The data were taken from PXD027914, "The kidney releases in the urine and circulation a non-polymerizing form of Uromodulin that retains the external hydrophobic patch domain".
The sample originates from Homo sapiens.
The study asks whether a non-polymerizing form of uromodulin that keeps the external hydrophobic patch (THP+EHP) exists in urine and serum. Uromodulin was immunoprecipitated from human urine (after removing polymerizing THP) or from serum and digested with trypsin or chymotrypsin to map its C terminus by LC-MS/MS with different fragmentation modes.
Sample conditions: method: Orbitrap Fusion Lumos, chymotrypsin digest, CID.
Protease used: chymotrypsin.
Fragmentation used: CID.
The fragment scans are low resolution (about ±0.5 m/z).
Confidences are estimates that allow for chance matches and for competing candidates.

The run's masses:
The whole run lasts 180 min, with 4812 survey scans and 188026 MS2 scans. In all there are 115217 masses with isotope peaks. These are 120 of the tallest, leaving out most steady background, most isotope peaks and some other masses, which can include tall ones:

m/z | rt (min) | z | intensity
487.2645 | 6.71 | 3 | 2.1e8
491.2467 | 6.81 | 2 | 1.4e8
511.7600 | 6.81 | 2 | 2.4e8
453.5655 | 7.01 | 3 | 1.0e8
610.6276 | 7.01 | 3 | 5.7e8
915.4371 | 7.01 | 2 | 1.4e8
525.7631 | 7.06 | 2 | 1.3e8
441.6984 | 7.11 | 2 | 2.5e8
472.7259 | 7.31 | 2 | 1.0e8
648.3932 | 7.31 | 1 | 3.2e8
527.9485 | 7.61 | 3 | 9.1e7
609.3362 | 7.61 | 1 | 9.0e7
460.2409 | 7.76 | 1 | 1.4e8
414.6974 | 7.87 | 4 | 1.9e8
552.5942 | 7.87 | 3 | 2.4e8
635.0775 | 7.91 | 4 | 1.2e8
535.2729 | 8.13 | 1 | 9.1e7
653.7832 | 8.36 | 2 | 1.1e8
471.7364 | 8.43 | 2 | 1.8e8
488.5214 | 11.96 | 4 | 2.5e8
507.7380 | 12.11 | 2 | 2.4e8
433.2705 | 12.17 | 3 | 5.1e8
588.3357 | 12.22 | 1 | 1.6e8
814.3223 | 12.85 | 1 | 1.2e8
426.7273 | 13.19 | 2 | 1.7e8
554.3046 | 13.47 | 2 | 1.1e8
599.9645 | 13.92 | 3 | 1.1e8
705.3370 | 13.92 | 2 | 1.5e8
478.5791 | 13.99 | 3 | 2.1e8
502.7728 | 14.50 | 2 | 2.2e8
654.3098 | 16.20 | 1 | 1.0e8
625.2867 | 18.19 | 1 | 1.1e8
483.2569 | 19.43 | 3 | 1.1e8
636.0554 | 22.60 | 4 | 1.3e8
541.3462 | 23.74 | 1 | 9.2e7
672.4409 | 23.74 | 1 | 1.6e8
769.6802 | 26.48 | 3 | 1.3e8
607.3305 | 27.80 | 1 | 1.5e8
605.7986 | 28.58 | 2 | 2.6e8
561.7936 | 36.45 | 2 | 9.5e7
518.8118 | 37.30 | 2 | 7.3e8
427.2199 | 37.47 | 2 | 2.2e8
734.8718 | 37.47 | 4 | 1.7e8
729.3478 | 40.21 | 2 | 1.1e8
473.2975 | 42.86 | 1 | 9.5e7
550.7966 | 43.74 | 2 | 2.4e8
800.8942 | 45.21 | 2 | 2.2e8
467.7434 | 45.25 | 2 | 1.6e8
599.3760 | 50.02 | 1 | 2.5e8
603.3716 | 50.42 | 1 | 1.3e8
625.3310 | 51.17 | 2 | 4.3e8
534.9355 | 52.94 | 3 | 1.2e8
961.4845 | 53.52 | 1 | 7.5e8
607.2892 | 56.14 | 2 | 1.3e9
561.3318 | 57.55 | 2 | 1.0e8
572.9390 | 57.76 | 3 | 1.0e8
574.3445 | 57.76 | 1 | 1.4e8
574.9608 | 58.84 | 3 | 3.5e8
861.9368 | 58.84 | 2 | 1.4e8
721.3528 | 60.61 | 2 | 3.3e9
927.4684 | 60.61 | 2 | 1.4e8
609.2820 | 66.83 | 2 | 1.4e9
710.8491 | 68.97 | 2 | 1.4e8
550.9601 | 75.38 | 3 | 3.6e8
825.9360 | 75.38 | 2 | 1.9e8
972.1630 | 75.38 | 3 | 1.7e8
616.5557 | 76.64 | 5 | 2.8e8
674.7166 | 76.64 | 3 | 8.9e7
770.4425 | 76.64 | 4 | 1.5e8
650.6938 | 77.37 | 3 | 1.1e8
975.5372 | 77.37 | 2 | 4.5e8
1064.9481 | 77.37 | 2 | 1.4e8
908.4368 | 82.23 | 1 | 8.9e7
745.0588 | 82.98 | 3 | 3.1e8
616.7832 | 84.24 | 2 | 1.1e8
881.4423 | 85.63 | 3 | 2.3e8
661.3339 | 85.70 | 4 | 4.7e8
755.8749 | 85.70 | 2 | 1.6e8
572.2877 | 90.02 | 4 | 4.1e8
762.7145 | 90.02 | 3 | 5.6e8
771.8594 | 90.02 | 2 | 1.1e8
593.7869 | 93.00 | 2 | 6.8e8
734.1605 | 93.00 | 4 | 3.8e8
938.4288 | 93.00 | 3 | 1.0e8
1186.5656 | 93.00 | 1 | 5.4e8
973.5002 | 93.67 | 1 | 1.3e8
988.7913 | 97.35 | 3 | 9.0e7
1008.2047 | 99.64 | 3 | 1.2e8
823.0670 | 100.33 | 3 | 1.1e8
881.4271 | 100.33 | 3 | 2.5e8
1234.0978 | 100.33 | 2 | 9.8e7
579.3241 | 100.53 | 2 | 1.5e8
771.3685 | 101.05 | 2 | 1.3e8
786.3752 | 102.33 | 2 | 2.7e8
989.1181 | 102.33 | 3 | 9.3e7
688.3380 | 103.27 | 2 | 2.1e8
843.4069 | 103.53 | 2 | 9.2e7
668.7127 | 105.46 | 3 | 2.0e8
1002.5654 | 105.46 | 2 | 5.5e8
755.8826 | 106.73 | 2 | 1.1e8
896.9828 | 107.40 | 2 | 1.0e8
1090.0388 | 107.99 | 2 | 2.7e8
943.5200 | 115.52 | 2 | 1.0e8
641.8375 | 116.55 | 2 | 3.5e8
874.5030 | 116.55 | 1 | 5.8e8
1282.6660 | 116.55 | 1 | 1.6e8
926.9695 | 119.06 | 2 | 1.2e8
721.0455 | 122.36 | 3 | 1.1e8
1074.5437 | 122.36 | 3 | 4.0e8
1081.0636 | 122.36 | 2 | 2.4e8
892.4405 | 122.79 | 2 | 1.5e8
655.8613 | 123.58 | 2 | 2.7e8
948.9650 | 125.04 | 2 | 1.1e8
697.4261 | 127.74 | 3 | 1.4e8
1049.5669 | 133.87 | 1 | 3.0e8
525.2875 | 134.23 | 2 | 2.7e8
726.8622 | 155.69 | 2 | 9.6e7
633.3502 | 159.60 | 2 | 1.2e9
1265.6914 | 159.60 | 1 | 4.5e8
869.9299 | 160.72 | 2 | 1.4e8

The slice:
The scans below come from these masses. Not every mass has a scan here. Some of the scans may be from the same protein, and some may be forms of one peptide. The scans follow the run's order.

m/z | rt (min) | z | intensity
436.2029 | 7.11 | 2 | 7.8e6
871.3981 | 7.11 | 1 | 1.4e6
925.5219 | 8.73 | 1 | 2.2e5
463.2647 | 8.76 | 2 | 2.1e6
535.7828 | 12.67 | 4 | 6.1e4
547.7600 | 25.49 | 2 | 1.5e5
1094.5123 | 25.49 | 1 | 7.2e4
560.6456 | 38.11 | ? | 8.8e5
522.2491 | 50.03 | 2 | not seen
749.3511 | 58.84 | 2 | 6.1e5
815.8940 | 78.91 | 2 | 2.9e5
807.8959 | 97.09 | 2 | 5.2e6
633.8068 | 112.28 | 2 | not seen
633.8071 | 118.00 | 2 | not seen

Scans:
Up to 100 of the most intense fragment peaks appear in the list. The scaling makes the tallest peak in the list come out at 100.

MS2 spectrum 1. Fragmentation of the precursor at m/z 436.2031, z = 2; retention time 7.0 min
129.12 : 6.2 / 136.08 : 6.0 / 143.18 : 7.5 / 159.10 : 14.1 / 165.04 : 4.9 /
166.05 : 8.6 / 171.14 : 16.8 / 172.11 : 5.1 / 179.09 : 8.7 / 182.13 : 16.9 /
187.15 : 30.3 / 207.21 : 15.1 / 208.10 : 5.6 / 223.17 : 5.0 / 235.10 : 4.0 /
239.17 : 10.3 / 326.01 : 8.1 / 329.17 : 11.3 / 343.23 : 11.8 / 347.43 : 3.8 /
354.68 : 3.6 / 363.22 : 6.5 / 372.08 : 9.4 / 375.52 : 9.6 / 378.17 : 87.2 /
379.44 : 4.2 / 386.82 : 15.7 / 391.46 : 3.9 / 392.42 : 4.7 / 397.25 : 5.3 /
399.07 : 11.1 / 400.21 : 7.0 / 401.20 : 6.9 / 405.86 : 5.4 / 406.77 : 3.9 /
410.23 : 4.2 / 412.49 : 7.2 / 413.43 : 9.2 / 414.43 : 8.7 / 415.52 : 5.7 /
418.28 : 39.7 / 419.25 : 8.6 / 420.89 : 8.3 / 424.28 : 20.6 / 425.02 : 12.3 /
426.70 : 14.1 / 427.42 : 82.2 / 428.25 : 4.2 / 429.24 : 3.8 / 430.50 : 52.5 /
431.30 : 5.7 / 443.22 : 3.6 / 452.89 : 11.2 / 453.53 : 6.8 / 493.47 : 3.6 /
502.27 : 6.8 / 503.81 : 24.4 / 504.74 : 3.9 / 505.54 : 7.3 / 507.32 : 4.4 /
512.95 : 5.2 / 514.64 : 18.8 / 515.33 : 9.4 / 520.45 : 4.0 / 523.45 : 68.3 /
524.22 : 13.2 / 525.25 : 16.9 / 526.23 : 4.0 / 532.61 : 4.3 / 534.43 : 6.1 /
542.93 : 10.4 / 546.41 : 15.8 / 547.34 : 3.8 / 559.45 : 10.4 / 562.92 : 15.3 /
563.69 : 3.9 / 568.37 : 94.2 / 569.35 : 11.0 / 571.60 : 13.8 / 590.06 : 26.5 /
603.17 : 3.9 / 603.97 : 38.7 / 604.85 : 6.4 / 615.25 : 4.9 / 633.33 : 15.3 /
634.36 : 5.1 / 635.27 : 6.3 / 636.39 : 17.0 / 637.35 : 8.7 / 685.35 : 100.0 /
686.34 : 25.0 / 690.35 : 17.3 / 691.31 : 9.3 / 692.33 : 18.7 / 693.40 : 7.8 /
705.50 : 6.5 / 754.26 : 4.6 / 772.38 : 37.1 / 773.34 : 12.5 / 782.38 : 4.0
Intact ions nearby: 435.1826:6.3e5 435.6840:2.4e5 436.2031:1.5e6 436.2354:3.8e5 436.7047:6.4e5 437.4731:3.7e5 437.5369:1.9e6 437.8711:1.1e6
Ions assigned:
182.13: y1 +Y
239.17: y2 +G
397.25: y4 +AS
525.25: y5 +K
685.35: y6 +C(+57.02)
343.23: y6^2
772.38: y7 +S
386.82: y7^2
187.15: b2 +VS
546.41: b5 +C(+57.02)KA
633.33: b6 +S
690.35: b7 +G
507.32: y5-H2O
329.17: b3-H2O
615.25: b6-H2O
159.10: a2
427.42: p-H2O^2
136.08: immonium Y
526.23: y5 M+1
547.34: b5 M+1
634.36: b6 M+1
686.34: y6 M+1
691.31: b7 M+1
773.34: y7 M+1
Peptide candidates:
1. VSC(+57.02)KASGY 0.99

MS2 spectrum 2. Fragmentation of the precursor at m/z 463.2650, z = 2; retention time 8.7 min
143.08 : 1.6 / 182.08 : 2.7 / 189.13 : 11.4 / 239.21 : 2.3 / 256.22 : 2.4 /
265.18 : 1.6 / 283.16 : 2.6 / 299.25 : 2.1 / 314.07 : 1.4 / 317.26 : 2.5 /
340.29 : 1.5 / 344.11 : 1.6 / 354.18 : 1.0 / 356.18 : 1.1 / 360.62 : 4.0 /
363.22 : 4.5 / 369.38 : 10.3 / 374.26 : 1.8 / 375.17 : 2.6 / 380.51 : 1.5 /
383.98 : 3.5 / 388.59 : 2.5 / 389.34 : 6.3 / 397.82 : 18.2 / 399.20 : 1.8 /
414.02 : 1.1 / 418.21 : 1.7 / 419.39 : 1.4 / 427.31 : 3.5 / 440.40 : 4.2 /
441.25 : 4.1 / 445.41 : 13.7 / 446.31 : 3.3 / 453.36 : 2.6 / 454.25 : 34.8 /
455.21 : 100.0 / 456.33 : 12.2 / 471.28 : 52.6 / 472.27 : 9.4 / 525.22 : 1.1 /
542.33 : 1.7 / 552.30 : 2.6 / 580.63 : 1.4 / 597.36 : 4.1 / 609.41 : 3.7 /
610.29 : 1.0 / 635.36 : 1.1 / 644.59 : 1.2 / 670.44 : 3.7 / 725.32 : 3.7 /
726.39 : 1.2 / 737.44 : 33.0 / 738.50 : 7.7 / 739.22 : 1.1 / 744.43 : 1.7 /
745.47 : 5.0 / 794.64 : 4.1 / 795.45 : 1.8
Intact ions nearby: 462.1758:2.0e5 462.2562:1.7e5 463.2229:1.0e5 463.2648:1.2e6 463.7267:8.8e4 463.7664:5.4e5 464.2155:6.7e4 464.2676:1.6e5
Ions assigned:
189.13: y2 +GL
317.26: y3 +Q
471.28: y5 +PG
670.44: y7 +QA
256.22: b2 +VR
455.21: b4 +QA
552.30: b5 +P
609.41: b6 +G
737.44: b7 +Q
369.38: b7^2
794.64: b8 +G
397.82: b8^2
299.25: y3-H2O
453.36: y5-H2O
239.21: b2-NH3
427.31: a4
454.25: p-H2O^2
456.33: b4 M+1
472.27: y5 M+1
610.29: b6 M+1
738.50: b7 M+1
795.45: b8 M+1
Peptide candidates:
1. VRQAPGQGL 0.99

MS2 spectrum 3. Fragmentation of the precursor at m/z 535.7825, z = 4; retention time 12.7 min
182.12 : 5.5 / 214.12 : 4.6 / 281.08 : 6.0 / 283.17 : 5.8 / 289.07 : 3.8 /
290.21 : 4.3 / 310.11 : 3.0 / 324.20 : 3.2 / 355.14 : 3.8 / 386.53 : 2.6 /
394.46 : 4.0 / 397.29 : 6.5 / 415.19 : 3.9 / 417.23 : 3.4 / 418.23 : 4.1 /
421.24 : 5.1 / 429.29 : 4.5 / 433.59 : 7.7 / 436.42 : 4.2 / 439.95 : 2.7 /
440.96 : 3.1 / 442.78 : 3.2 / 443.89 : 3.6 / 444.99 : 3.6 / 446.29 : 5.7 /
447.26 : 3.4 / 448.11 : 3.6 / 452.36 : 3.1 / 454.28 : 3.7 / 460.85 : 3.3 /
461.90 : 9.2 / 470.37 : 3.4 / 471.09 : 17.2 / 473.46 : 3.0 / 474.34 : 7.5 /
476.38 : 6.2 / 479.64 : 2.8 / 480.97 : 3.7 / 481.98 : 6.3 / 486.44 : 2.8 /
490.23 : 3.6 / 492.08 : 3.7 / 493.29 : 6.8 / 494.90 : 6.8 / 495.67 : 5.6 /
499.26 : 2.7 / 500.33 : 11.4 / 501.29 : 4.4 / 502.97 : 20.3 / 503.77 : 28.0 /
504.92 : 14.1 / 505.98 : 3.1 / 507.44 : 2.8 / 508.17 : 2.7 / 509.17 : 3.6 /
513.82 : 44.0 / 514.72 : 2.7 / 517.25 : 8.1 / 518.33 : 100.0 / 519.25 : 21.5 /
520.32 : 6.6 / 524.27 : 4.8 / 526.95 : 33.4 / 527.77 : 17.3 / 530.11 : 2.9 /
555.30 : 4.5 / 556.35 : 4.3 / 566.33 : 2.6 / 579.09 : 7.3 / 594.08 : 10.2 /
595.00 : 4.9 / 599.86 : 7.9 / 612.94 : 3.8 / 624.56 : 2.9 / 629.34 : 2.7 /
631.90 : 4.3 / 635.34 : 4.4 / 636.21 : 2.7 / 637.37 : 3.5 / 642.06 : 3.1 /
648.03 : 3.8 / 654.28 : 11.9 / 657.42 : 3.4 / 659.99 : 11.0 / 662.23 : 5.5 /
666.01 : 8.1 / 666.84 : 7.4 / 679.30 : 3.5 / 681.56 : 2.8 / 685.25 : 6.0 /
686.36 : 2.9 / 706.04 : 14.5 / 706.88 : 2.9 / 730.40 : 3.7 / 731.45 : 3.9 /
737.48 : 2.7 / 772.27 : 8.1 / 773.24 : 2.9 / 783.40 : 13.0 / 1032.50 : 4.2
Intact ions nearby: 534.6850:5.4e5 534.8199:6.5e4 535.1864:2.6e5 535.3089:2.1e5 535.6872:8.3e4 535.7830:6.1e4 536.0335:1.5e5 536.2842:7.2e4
Relative to scan 1, this peptide measures about 1268.71 Da heavier. Recurring here: that scan's y1, y4 and y7.
Ions assigned:
182.12: y1 +Y
397.29: y4 +ASG
772.27: y7 +SC(+57.02)K
500.33: y9^2 +KV
706.04: y14^2
471.09: y14^3
513.82: y15^3 +K
666.01: y19^3
474.34: b5
730.40: b7 +KK
773.24: y7 M+1
Peptide candidates:
1. SGSELKKPGASVKVSC(+57.02)KASGY 0.99

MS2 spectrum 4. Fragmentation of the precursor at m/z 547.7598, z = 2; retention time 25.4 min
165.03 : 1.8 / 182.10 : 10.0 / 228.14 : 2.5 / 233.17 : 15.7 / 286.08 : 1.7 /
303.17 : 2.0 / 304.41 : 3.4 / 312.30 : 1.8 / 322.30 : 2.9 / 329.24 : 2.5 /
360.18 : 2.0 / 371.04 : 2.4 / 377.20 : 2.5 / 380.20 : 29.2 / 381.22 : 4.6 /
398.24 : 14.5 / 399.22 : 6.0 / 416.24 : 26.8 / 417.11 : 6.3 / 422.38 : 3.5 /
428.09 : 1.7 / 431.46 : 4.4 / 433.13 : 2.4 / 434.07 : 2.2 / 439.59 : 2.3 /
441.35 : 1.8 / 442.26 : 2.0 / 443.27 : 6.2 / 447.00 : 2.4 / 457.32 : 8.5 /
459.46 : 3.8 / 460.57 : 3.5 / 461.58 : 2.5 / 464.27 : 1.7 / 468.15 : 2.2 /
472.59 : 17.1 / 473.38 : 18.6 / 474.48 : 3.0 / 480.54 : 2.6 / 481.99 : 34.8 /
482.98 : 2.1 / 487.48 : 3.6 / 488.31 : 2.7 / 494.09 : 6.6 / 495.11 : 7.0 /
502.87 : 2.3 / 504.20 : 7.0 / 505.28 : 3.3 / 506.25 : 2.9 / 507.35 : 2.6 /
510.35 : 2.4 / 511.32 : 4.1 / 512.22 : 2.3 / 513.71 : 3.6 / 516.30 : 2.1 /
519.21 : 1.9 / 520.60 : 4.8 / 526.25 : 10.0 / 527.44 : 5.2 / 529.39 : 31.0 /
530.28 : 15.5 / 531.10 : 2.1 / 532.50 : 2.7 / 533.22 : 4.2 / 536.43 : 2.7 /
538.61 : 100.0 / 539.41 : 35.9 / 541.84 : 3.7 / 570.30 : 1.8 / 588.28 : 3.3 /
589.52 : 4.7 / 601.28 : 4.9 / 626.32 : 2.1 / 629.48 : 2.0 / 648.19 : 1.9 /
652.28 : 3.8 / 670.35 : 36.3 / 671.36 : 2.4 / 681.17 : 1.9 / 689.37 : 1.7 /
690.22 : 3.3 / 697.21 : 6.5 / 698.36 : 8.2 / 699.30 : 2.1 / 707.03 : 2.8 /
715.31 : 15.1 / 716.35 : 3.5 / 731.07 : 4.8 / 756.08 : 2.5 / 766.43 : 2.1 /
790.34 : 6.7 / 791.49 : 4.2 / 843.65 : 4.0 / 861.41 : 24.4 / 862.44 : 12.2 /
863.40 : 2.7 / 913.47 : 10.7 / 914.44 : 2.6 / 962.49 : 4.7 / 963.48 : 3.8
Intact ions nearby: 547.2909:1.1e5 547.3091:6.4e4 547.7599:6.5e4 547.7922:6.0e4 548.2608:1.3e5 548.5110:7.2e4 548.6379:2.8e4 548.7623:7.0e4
Ions assigned:
182.10: y1 +Y
380.20: y3 +PT
652.28: y6 +TGN
766.43: y7 +N
228.14: b2 +IN
329.24: b3 +T
443.27: b4 +N
601.28: b6 +TG
715.31: b7 +N
913.47: b9 +PT
533.22: y5-H2O
526.25: b5-H2O
698.36: b7-NH3
538.61: p-H2O^2
381.22: y3 M+1
699.30: b7-NH3 M+1
716.35: b7 M+1
914.44: b9 M+1
Peptide candidates:
1. INTNTGNPTY 0.99

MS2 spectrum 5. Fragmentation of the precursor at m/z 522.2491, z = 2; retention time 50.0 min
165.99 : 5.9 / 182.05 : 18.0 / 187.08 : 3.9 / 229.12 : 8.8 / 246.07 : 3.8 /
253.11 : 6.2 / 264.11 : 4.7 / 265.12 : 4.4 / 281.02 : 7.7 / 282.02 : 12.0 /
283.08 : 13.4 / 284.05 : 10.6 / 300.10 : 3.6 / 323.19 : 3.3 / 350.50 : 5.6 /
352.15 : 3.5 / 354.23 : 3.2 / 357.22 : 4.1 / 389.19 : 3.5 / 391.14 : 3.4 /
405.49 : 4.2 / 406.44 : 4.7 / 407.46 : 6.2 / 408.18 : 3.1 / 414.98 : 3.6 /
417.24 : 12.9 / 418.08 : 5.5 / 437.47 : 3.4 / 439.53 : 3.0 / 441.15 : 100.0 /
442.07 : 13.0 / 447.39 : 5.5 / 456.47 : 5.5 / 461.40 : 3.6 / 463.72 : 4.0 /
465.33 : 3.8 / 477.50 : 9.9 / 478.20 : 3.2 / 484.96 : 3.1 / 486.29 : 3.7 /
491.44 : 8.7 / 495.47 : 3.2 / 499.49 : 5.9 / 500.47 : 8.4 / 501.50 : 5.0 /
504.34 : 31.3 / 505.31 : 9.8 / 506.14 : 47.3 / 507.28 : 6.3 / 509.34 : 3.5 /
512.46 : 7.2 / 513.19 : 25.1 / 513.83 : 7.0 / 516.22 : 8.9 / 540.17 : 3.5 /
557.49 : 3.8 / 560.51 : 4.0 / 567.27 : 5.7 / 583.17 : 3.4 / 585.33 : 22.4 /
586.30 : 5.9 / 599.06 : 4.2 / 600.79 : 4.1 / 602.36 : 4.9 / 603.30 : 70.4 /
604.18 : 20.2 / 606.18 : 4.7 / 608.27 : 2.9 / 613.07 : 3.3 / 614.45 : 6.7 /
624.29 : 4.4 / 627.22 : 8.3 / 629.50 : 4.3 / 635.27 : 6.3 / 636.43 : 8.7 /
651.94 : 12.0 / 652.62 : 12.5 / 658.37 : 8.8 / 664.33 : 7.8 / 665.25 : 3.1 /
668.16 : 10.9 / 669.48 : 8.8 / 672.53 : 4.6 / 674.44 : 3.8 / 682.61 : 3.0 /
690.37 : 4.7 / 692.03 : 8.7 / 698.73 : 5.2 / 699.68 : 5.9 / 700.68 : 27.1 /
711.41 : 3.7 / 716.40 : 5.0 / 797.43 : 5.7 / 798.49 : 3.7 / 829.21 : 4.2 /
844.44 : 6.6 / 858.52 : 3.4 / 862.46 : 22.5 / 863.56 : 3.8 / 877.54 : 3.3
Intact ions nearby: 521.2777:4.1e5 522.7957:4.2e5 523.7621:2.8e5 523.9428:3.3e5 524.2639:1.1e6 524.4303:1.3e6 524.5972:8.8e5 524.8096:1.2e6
Ions assigned:
182.05: y1 +Y
253.11: y2 +A
354.23: y3 +T
441.15: y4 +S
627.22: y6 +SV
417.24: b4
504.34: b5 +S
603.30: b6 +V
690.37: b7 +S
862.46: b9 +TA
486.29: b5-H2O
585.33: b6-H2O
844.44: b9-H2O
389.19: a4
513.19: p-H2O^2
442.07: y4 M+1
505.31: b5 M+1
586.30: b6-H2O M+1
604.18: b6 M+1
863.56: b9 M+1
Peptide candidates:
1. SLDTSVSTAY 0.95

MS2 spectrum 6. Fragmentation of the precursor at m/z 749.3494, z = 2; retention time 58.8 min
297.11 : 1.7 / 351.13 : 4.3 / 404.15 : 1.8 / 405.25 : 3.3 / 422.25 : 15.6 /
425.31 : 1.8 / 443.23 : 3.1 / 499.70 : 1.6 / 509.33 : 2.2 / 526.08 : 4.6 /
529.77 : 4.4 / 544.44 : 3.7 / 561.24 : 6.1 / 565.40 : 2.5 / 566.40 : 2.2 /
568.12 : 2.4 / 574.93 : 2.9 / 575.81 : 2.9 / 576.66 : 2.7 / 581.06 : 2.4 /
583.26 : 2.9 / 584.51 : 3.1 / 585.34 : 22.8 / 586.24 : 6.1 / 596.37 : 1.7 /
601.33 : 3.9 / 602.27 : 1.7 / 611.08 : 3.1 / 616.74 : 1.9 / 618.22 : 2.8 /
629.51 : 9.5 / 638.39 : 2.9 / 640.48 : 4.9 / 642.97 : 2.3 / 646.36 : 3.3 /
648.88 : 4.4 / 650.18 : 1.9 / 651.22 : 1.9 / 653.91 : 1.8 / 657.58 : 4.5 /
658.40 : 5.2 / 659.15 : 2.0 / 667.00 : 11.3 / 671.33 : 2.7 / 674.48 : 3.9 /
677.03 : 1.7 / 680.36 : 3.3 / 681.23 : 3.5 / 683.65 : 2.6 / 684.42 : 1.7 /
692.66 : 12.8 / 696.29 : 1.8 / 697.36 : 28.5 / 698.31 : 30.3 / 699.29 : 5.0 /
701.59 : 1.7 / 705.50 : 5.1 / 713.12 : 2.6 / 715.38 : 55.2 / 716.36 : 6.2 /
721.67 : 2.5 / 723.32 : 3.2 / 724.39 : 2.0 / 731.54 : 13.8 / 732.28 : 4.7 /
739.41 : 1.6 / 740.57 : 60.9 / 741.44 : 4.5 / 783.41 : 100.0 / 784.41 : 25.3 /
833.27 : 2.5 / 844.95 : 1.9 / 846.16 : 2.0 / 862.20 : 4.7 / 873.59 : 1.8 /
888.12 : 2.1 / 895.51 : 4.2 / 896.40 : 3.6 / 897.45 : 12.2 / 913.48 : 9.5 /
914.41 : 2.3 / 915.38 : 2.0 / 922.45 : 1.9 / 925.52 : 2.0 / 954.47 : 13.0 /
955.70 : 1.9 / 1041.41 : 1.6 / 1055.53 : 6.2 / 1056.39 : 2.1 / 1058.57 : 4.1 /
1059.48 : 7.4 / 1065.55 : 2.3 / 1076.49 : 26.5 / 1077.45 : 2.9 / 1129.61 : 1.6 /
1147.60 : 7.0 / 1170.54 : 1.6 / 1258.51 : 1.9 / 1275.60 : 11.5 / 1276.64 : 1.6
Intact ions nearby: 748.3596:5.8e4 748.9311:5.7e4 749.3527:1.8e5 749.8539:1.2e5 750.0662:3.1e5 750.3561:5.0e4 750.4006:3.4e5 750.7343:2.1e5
Compared with scan 4, this peptide measures about 403.18 Da heavier. Shared peaks include that scan's b4, b6, b7 and b9. Shifted by that mass: scan 4's y1 to 585.34 (y5 here), y3 to 783.41 (y7 here), y6 to 1055.53 (y10 here).
Ions assigned:
351.13: y3 +QGF
422.25: y4 +A
585.34: y5 +Y
783.41: y7 +PT
897.45: y8 +N
954.47: y9 +G
1055.53: y10 +T
443.23: b4
544.44: b5 +T
601.33: b6 +G
715.38: b7 +N
913.48: b9 +PT
1076.49: b10 +Y
1147.60: b11 +A
1275.60: b12 +Q
405.25: y4-NH3
583.26: b6-H2O
697.36: b7-H2O
698.31: b7-NH3
895.51: b9-H2O
1058.57: b10-H2O
1059.48: b10-NH3
740.57: p-H2O^2
586.24: y5 M+1
602.27: b6 M+1
699.29: b7-NH3 M+1
716.36: b7 M+1
784.41: y7 M+1
914.41: b9 M+1
1056.39: y10 M+1
1077.45: b10 M+1
1276.64: b12 M+1
Peptide candidates:
1. INTNTGNPTYAQGF 0.99

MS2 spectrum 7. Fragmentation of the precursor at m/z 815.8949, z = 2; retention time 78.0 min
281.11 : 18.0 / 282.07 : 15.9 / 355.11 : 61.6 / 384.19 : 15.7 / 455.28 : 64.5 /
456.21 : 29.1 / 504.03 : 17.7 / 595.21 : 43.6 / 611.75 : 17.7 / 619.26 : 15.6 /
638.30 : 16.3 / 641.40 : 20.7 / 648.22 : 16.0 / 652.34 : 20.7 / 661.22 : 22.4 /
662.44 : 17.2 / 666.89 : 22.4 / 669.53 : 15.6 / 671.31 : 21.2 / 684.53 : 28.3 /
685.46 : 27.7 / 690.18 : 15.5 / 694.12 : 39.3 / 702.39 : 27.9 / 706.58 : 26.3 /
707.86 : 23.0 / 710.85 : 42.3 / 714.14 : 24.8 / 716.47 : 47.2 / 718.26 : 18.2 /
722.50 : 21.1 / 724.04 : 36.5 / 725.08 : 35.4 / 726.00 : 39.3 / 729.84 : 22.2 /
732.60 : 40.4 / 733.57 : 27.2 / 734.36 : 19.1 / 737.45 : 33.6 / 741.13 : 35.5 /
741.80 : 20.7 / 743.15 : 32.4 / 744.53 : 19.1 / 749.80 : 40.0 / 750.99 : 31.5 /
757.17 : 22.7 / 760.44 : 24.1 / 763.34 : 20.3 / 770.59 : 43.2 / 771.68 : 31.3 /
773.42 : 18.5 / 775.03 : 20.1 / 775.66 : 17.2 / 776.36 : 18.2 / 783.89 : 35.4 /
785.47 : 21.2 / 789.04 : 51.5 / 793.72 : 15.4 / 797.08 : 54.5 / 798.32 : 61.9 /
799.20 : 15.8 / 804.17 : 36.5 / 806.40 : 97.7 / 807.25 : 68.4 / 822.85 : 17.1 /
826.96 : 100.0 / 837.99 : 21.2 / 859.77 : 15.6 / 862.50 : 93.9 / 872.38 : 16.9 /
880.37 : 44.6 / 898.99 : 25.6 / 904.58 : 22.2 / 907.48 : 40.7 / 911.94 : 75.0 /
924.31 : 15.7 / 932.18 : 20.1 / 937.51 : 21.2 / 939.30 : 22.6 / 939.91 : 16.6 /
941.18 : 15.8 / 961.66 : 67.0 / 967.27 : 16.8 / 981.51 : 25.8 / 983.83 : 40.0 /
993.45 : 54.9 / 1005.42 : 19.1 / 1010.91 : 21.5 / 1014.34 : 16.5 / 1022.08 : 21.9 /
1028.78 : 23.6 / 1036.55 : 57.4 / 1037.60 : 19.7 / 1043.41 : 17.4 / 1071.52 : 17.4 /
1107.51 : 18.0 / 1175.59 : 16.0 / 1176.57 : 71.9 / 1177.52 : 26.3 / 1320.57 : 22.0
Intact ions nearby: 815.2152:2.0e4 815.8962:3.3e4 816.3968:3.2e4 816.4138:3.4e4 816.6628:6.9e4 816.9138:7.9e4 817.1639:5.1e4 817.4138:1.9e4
Relative to scan 2, the neutral mass is about 705.26 Da heavier. Recurring here: scan 2's b4 and b7. Moved by the same mass: that scan's y5 to 1176.57 (y10 here).
Ions assigned:
595.21: y4
1176.57: y10
384.19: b3 +VRQ
455.28: b4 +A
737.45: b7 +PGQ
907.48: b9 +GL
1036.55: b10 +E
1005.42: y8-NH3
776.36: b8-H2O
1037.60: b10 M+1
1177.52: y10 M+1
Peptide candidates:
1. VRQAPGQGLEWM(+15.99)GW 0.90

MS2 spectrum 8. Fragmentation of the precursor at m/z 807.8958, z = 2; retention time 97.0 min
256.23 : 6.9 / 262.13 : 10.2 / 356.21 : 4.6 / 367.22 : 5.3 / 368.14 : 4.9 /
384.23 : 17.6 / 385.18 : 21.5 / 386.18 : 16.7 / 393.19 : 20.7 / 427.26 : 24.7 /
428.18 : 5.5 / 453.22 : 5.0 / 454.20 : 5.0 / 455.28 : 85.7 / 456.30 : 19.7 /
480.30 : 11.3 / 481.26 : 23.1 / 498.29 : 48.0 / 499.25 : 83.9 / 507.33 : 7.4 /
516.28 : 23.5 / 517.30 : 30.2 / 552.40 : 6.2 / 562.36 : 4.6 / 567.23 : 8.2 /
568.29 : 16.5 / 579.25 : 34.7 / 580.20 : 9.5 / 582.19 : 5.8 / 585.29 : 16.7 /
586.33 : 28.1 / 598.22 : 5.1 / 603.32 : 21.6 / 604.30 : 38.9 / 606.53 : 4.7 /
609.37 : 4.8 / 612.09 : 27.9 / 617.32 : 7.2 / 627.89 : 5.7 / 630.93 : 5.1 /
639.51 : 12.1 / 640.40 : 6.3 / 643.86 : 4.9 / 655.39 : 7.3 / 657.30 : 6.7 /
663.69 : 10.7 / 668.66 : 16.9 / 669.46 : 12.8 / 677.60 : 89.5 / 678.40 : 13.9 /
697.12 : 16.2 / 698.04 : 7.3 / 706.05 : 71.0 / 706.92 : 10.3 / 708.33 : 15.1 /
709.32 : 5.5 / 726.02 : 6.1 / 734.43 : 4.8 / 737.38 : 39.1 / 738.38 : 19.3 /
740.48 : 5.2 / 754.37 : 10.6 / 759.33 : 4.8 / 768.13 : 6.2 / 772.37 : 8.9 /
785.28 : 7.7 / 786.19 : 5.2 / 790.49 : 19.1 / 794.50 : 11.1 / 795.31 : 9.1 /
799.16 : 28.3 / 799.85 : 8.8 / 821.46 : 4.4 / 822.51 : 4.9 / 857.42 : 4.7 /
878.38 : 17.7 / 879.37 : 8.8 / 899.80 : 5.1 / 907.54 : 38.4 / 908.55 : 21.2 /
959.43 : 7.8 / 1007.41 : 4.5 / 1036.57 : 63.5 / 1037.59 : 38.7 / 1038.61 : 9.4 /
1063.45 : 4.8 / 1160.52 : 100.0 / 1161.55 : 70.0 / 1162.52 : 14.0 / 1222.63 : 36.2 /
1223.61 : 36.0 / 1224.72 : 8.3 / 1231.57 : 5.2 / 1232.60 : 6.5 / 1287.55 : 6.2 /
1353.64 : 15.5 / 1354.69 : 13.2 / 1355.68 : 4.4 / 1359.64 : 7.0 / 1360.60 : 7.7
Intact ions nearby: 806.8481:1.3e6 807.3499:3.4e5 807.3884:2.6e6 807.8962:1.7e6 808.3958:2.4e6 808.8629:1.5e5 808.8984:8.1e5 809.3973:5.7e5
Compared with scan 7, the neutral mass is about 16.00 Da lighter. Shared peaks include scan 7's b3, b4, b7, b9 and b10. Moved by the same mass: that scan's y4 to 579.25, y10 to 1160.52.
Ions assigned:
262.13: y2 +GW
393.19: y3 +M
579.25: y4 +W
708.33: y5 +E
821.46: y6 +L
878.38: y7 +G
1063.45: y9 +GQ
1160.52: y10 +P
1231.57: y11 +A
1359.64: y12 +Q
256.23: b2 +VR
384.23: b3 +Q
455.28: b4 +A
552.40: b5 +P
609.37: b6 +G
737.38: b7 +Q
794.50: b8 +G
907.54: b9 +L
1036.57: b10 +E
1222.63: b11 +W
1353.64: b12 +M
677.60: b12^2
706.05: b13^2 +G
367.22: b3-NH3
356.21: a3
427.26: a4
799.16: p-H2O^2
456.30: b4 M+1
580.20: y4 M+1
709.32: y5 M+1
738.38: b7 M+1
879.37: y7 M+1
908.55: b9 M+1
1037.59: b10 M+1
1161.55: y10 M+1
1354.69: b12 M+1
Peptide candidates:
1. VRQAPGQGLEWMGW 0.99

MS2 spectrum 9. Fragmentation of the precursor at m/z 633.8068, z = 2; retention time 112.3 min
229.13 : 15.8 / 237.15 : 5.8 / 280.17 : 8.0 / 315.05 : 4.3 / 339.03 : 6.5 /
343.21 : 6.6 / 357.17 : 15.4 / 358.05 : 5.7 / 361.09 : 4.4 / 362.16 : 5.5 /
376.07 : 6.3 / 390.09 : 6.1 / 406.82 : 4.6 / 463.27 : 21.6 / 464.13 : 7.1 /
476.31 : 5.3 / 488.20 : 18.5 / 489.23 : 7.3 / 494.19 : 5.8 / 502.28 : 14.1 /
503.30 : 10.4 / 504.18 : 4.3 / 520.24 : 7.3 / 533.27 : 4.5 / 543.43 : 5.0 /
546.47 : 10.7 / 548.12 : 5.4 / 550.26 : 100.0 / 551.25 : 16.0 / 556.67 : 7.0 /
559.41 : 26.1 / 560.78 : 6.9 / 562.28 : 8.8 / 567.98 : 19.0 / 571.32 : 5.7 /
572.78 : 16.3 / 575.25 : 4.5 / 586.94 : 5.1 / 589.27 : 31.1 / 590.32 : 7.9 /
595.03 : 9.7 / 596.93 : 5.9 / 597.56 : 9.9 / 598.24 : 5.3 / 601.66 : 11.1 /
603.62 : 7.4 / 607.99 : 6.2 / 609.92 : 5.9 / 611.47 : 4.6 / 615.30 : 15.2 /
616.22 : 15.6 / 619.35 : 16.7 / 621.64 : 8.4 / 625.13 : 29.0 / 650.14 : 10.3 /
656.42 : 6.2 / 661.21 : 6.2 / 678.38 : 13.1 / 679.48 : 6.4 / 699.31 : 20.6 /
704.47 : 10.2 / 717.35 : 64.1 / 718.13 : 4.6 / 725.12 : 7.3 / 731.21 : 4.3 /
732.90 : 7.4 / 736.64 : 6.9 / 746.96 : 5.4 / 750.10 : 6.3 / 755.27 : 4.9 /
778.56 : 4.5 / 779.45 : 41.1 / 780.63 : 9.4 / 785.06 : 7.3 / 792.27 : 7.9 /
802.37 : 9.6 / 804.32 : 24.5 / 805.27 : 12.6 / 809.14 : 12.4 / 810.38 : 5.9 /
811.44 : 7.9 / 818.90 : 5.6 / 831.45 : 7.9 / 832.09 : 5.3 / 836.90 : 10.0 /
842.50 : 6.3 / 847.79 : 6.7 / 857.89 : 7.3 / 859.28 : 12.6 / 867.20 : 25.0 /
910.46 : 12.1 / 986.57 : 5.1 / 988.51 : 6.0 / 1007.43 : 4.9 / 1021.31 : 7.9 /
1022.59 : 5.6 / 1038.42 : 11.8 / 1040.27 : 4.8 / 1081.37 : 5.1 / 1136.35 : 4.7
Ions assigned:
463.27: y4
550.26: y5 +S
678.38: y6 +Q
779.45: y7 +T
910.46: y8 +M
1038.42: y9 +Q
229.13: b2 +DI
357.17: b3 +Q
488.20: b4 +M
589.27: b5 +T
717.35: b6 +Q
804.32: b7 +S
988.51: b9 +PS
571.32: b5-H2O
699.31: b6-H2O
464.13: y4 M+1
489.23: b4 M+1
551.25: y5 M+1
590.32: b5 M+1
679.48: y6 M+1
780.63: y7 M+1
805.27: b7 M+1
Peptide candidates:
1. DIQMTQSPSFL 0.99

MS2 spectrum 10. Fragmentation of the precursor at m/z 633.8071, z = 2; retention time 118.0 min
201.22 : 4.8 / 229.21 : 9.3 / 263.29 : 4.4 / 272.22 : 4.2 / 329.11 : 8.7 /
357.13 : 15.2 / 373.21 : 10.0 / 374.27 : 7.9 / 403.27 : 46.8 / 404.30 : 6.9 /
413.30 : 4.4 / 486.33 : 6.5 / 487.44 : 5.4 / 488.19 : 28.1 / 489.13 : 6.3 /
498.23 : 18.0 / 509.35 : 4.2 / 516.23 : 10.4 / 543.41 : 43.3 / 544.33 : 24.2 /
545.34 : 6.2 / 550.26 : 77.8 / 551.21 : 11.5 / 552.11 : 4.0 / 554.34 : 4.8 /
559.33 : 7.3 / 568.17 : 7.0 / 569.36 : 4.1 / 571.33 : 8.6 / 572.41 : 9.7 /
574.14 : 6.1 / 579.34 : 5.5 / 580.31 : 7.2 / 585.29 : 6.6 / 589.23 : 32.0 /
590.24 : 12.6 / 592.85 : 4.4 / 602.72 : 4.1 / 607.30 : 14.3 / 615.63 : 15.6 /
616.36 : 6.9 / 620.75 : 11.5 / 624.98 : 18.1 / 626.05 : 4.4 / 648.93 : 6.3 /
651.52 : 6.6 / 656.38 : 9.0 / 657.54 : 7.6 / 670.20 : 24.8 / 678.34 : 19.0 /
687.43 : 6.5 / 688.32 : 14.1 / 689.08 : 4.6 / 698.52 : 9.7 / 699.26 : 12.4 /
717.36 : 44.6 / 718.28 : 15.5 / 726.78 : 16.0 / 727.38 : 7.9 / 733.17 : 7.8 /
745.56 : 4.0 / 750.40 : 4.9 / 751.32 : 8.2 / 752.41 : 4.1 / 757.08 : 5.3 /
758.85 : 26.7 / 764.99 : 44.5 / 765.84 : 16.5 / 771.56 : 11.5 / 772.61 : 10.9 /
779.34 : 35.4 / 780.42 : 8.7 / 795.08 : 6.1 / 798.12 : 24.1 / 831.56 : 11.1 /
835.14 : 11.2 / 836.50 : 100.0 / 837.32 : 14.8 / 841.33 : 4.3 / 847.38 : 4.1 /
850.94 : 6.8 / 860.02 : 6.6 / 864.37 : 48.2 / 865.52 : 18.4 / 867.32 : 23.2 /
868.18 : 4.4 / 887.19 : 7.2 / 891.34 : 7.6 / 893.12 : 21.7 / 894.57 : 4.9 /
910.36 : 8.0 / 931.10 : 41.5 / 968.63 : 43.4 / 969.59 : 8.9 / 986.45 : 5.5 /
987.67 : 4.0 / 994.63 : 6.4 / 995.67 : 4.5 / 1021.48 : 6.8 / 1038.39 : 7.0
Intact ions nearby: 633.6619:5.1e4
Same precursor as scan 9, but 6 min later. Shared peaks include that scan's b4, b5, b6, y5, y6, y7, y8 and y9.
Ions assigned:
550.26: y5
678.34: y6 +Q
779.34: y7 +T
910.36: y8 +M
1038.39: y9 +Q
229.21: b2 +DI
357.13: b3 +Q
488.19: b4 +M
589.23: b5 +T
717.36: b6 +Q
1021.48: y9-NH3
699.26: b6-H2O
329.11: a3
624.98: p-H2O^2
489.13: b4 M+1
551.21: y5 M+1
590.24: b5 M+1
718.28: b6 M+1
780.42: y7 M+1
Peptide candidates:
1. DIQMTQSPSFL 0.99

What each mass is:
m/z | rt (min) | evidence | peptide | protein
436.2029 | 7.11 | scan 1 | VSC(+57.02)KASGY | IGHV7-4-1 (or a close relative)
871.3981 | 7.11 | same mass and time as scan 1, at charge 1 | VSC(+57.02)KASGY | IGHV7-4-1 (or a close relative)
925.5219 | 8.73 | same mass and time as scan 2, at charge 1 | VRQAPGQGL | IGHV7-4-1 (or a close relative)
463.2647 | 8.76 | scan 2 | VRQAPGQGL | IGHV7-4-1 (or a close relative)
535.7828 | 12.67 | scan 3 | SGSELKKPGASVKVSC(+57.02)KASGY | IGHV7-4-1
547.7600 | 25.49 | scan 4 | INTNTGNPTY | IGHV7-4-1
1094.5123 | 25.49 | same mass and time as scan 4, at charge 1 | INTNTGNPTY | IGHV7-4-1
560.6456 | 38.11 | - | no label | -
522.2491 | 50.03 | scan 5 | SLDTSVSTAY | IGHV7-4-1
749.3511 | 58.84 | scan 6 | INTNTGNPTYAQGF | IGHV7-4-1
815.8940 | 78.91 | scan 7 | VRQAPGQGLEWM(+15.99)GW | IGHV7-4-1 (or a close relative)
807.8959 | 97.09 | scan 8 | VRQAPGQGLEWMGW | IGHV7-4-1 (or a close relative)
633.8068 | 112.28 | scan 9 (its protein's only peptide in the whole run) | DIQMTQSPSFL | IGKV1D-42 (rests on one peptide)
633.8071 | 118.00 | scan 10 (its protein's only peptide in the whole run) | DIQMTQSPSFL | IGKV1D-42 (rests on one peptide)

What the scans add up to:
- Scans 1, 2, 3, 4, 5, 6, 7 and 8: 7 peptides of Immunoglobulin heavy variable 7-4-1 (IGHV7-4-1, A0A0J9YVY3). These scans cover residues 26-46, 56-83 and 90-99 of its 117 residues. 3 of the peptides could also come from a close relative.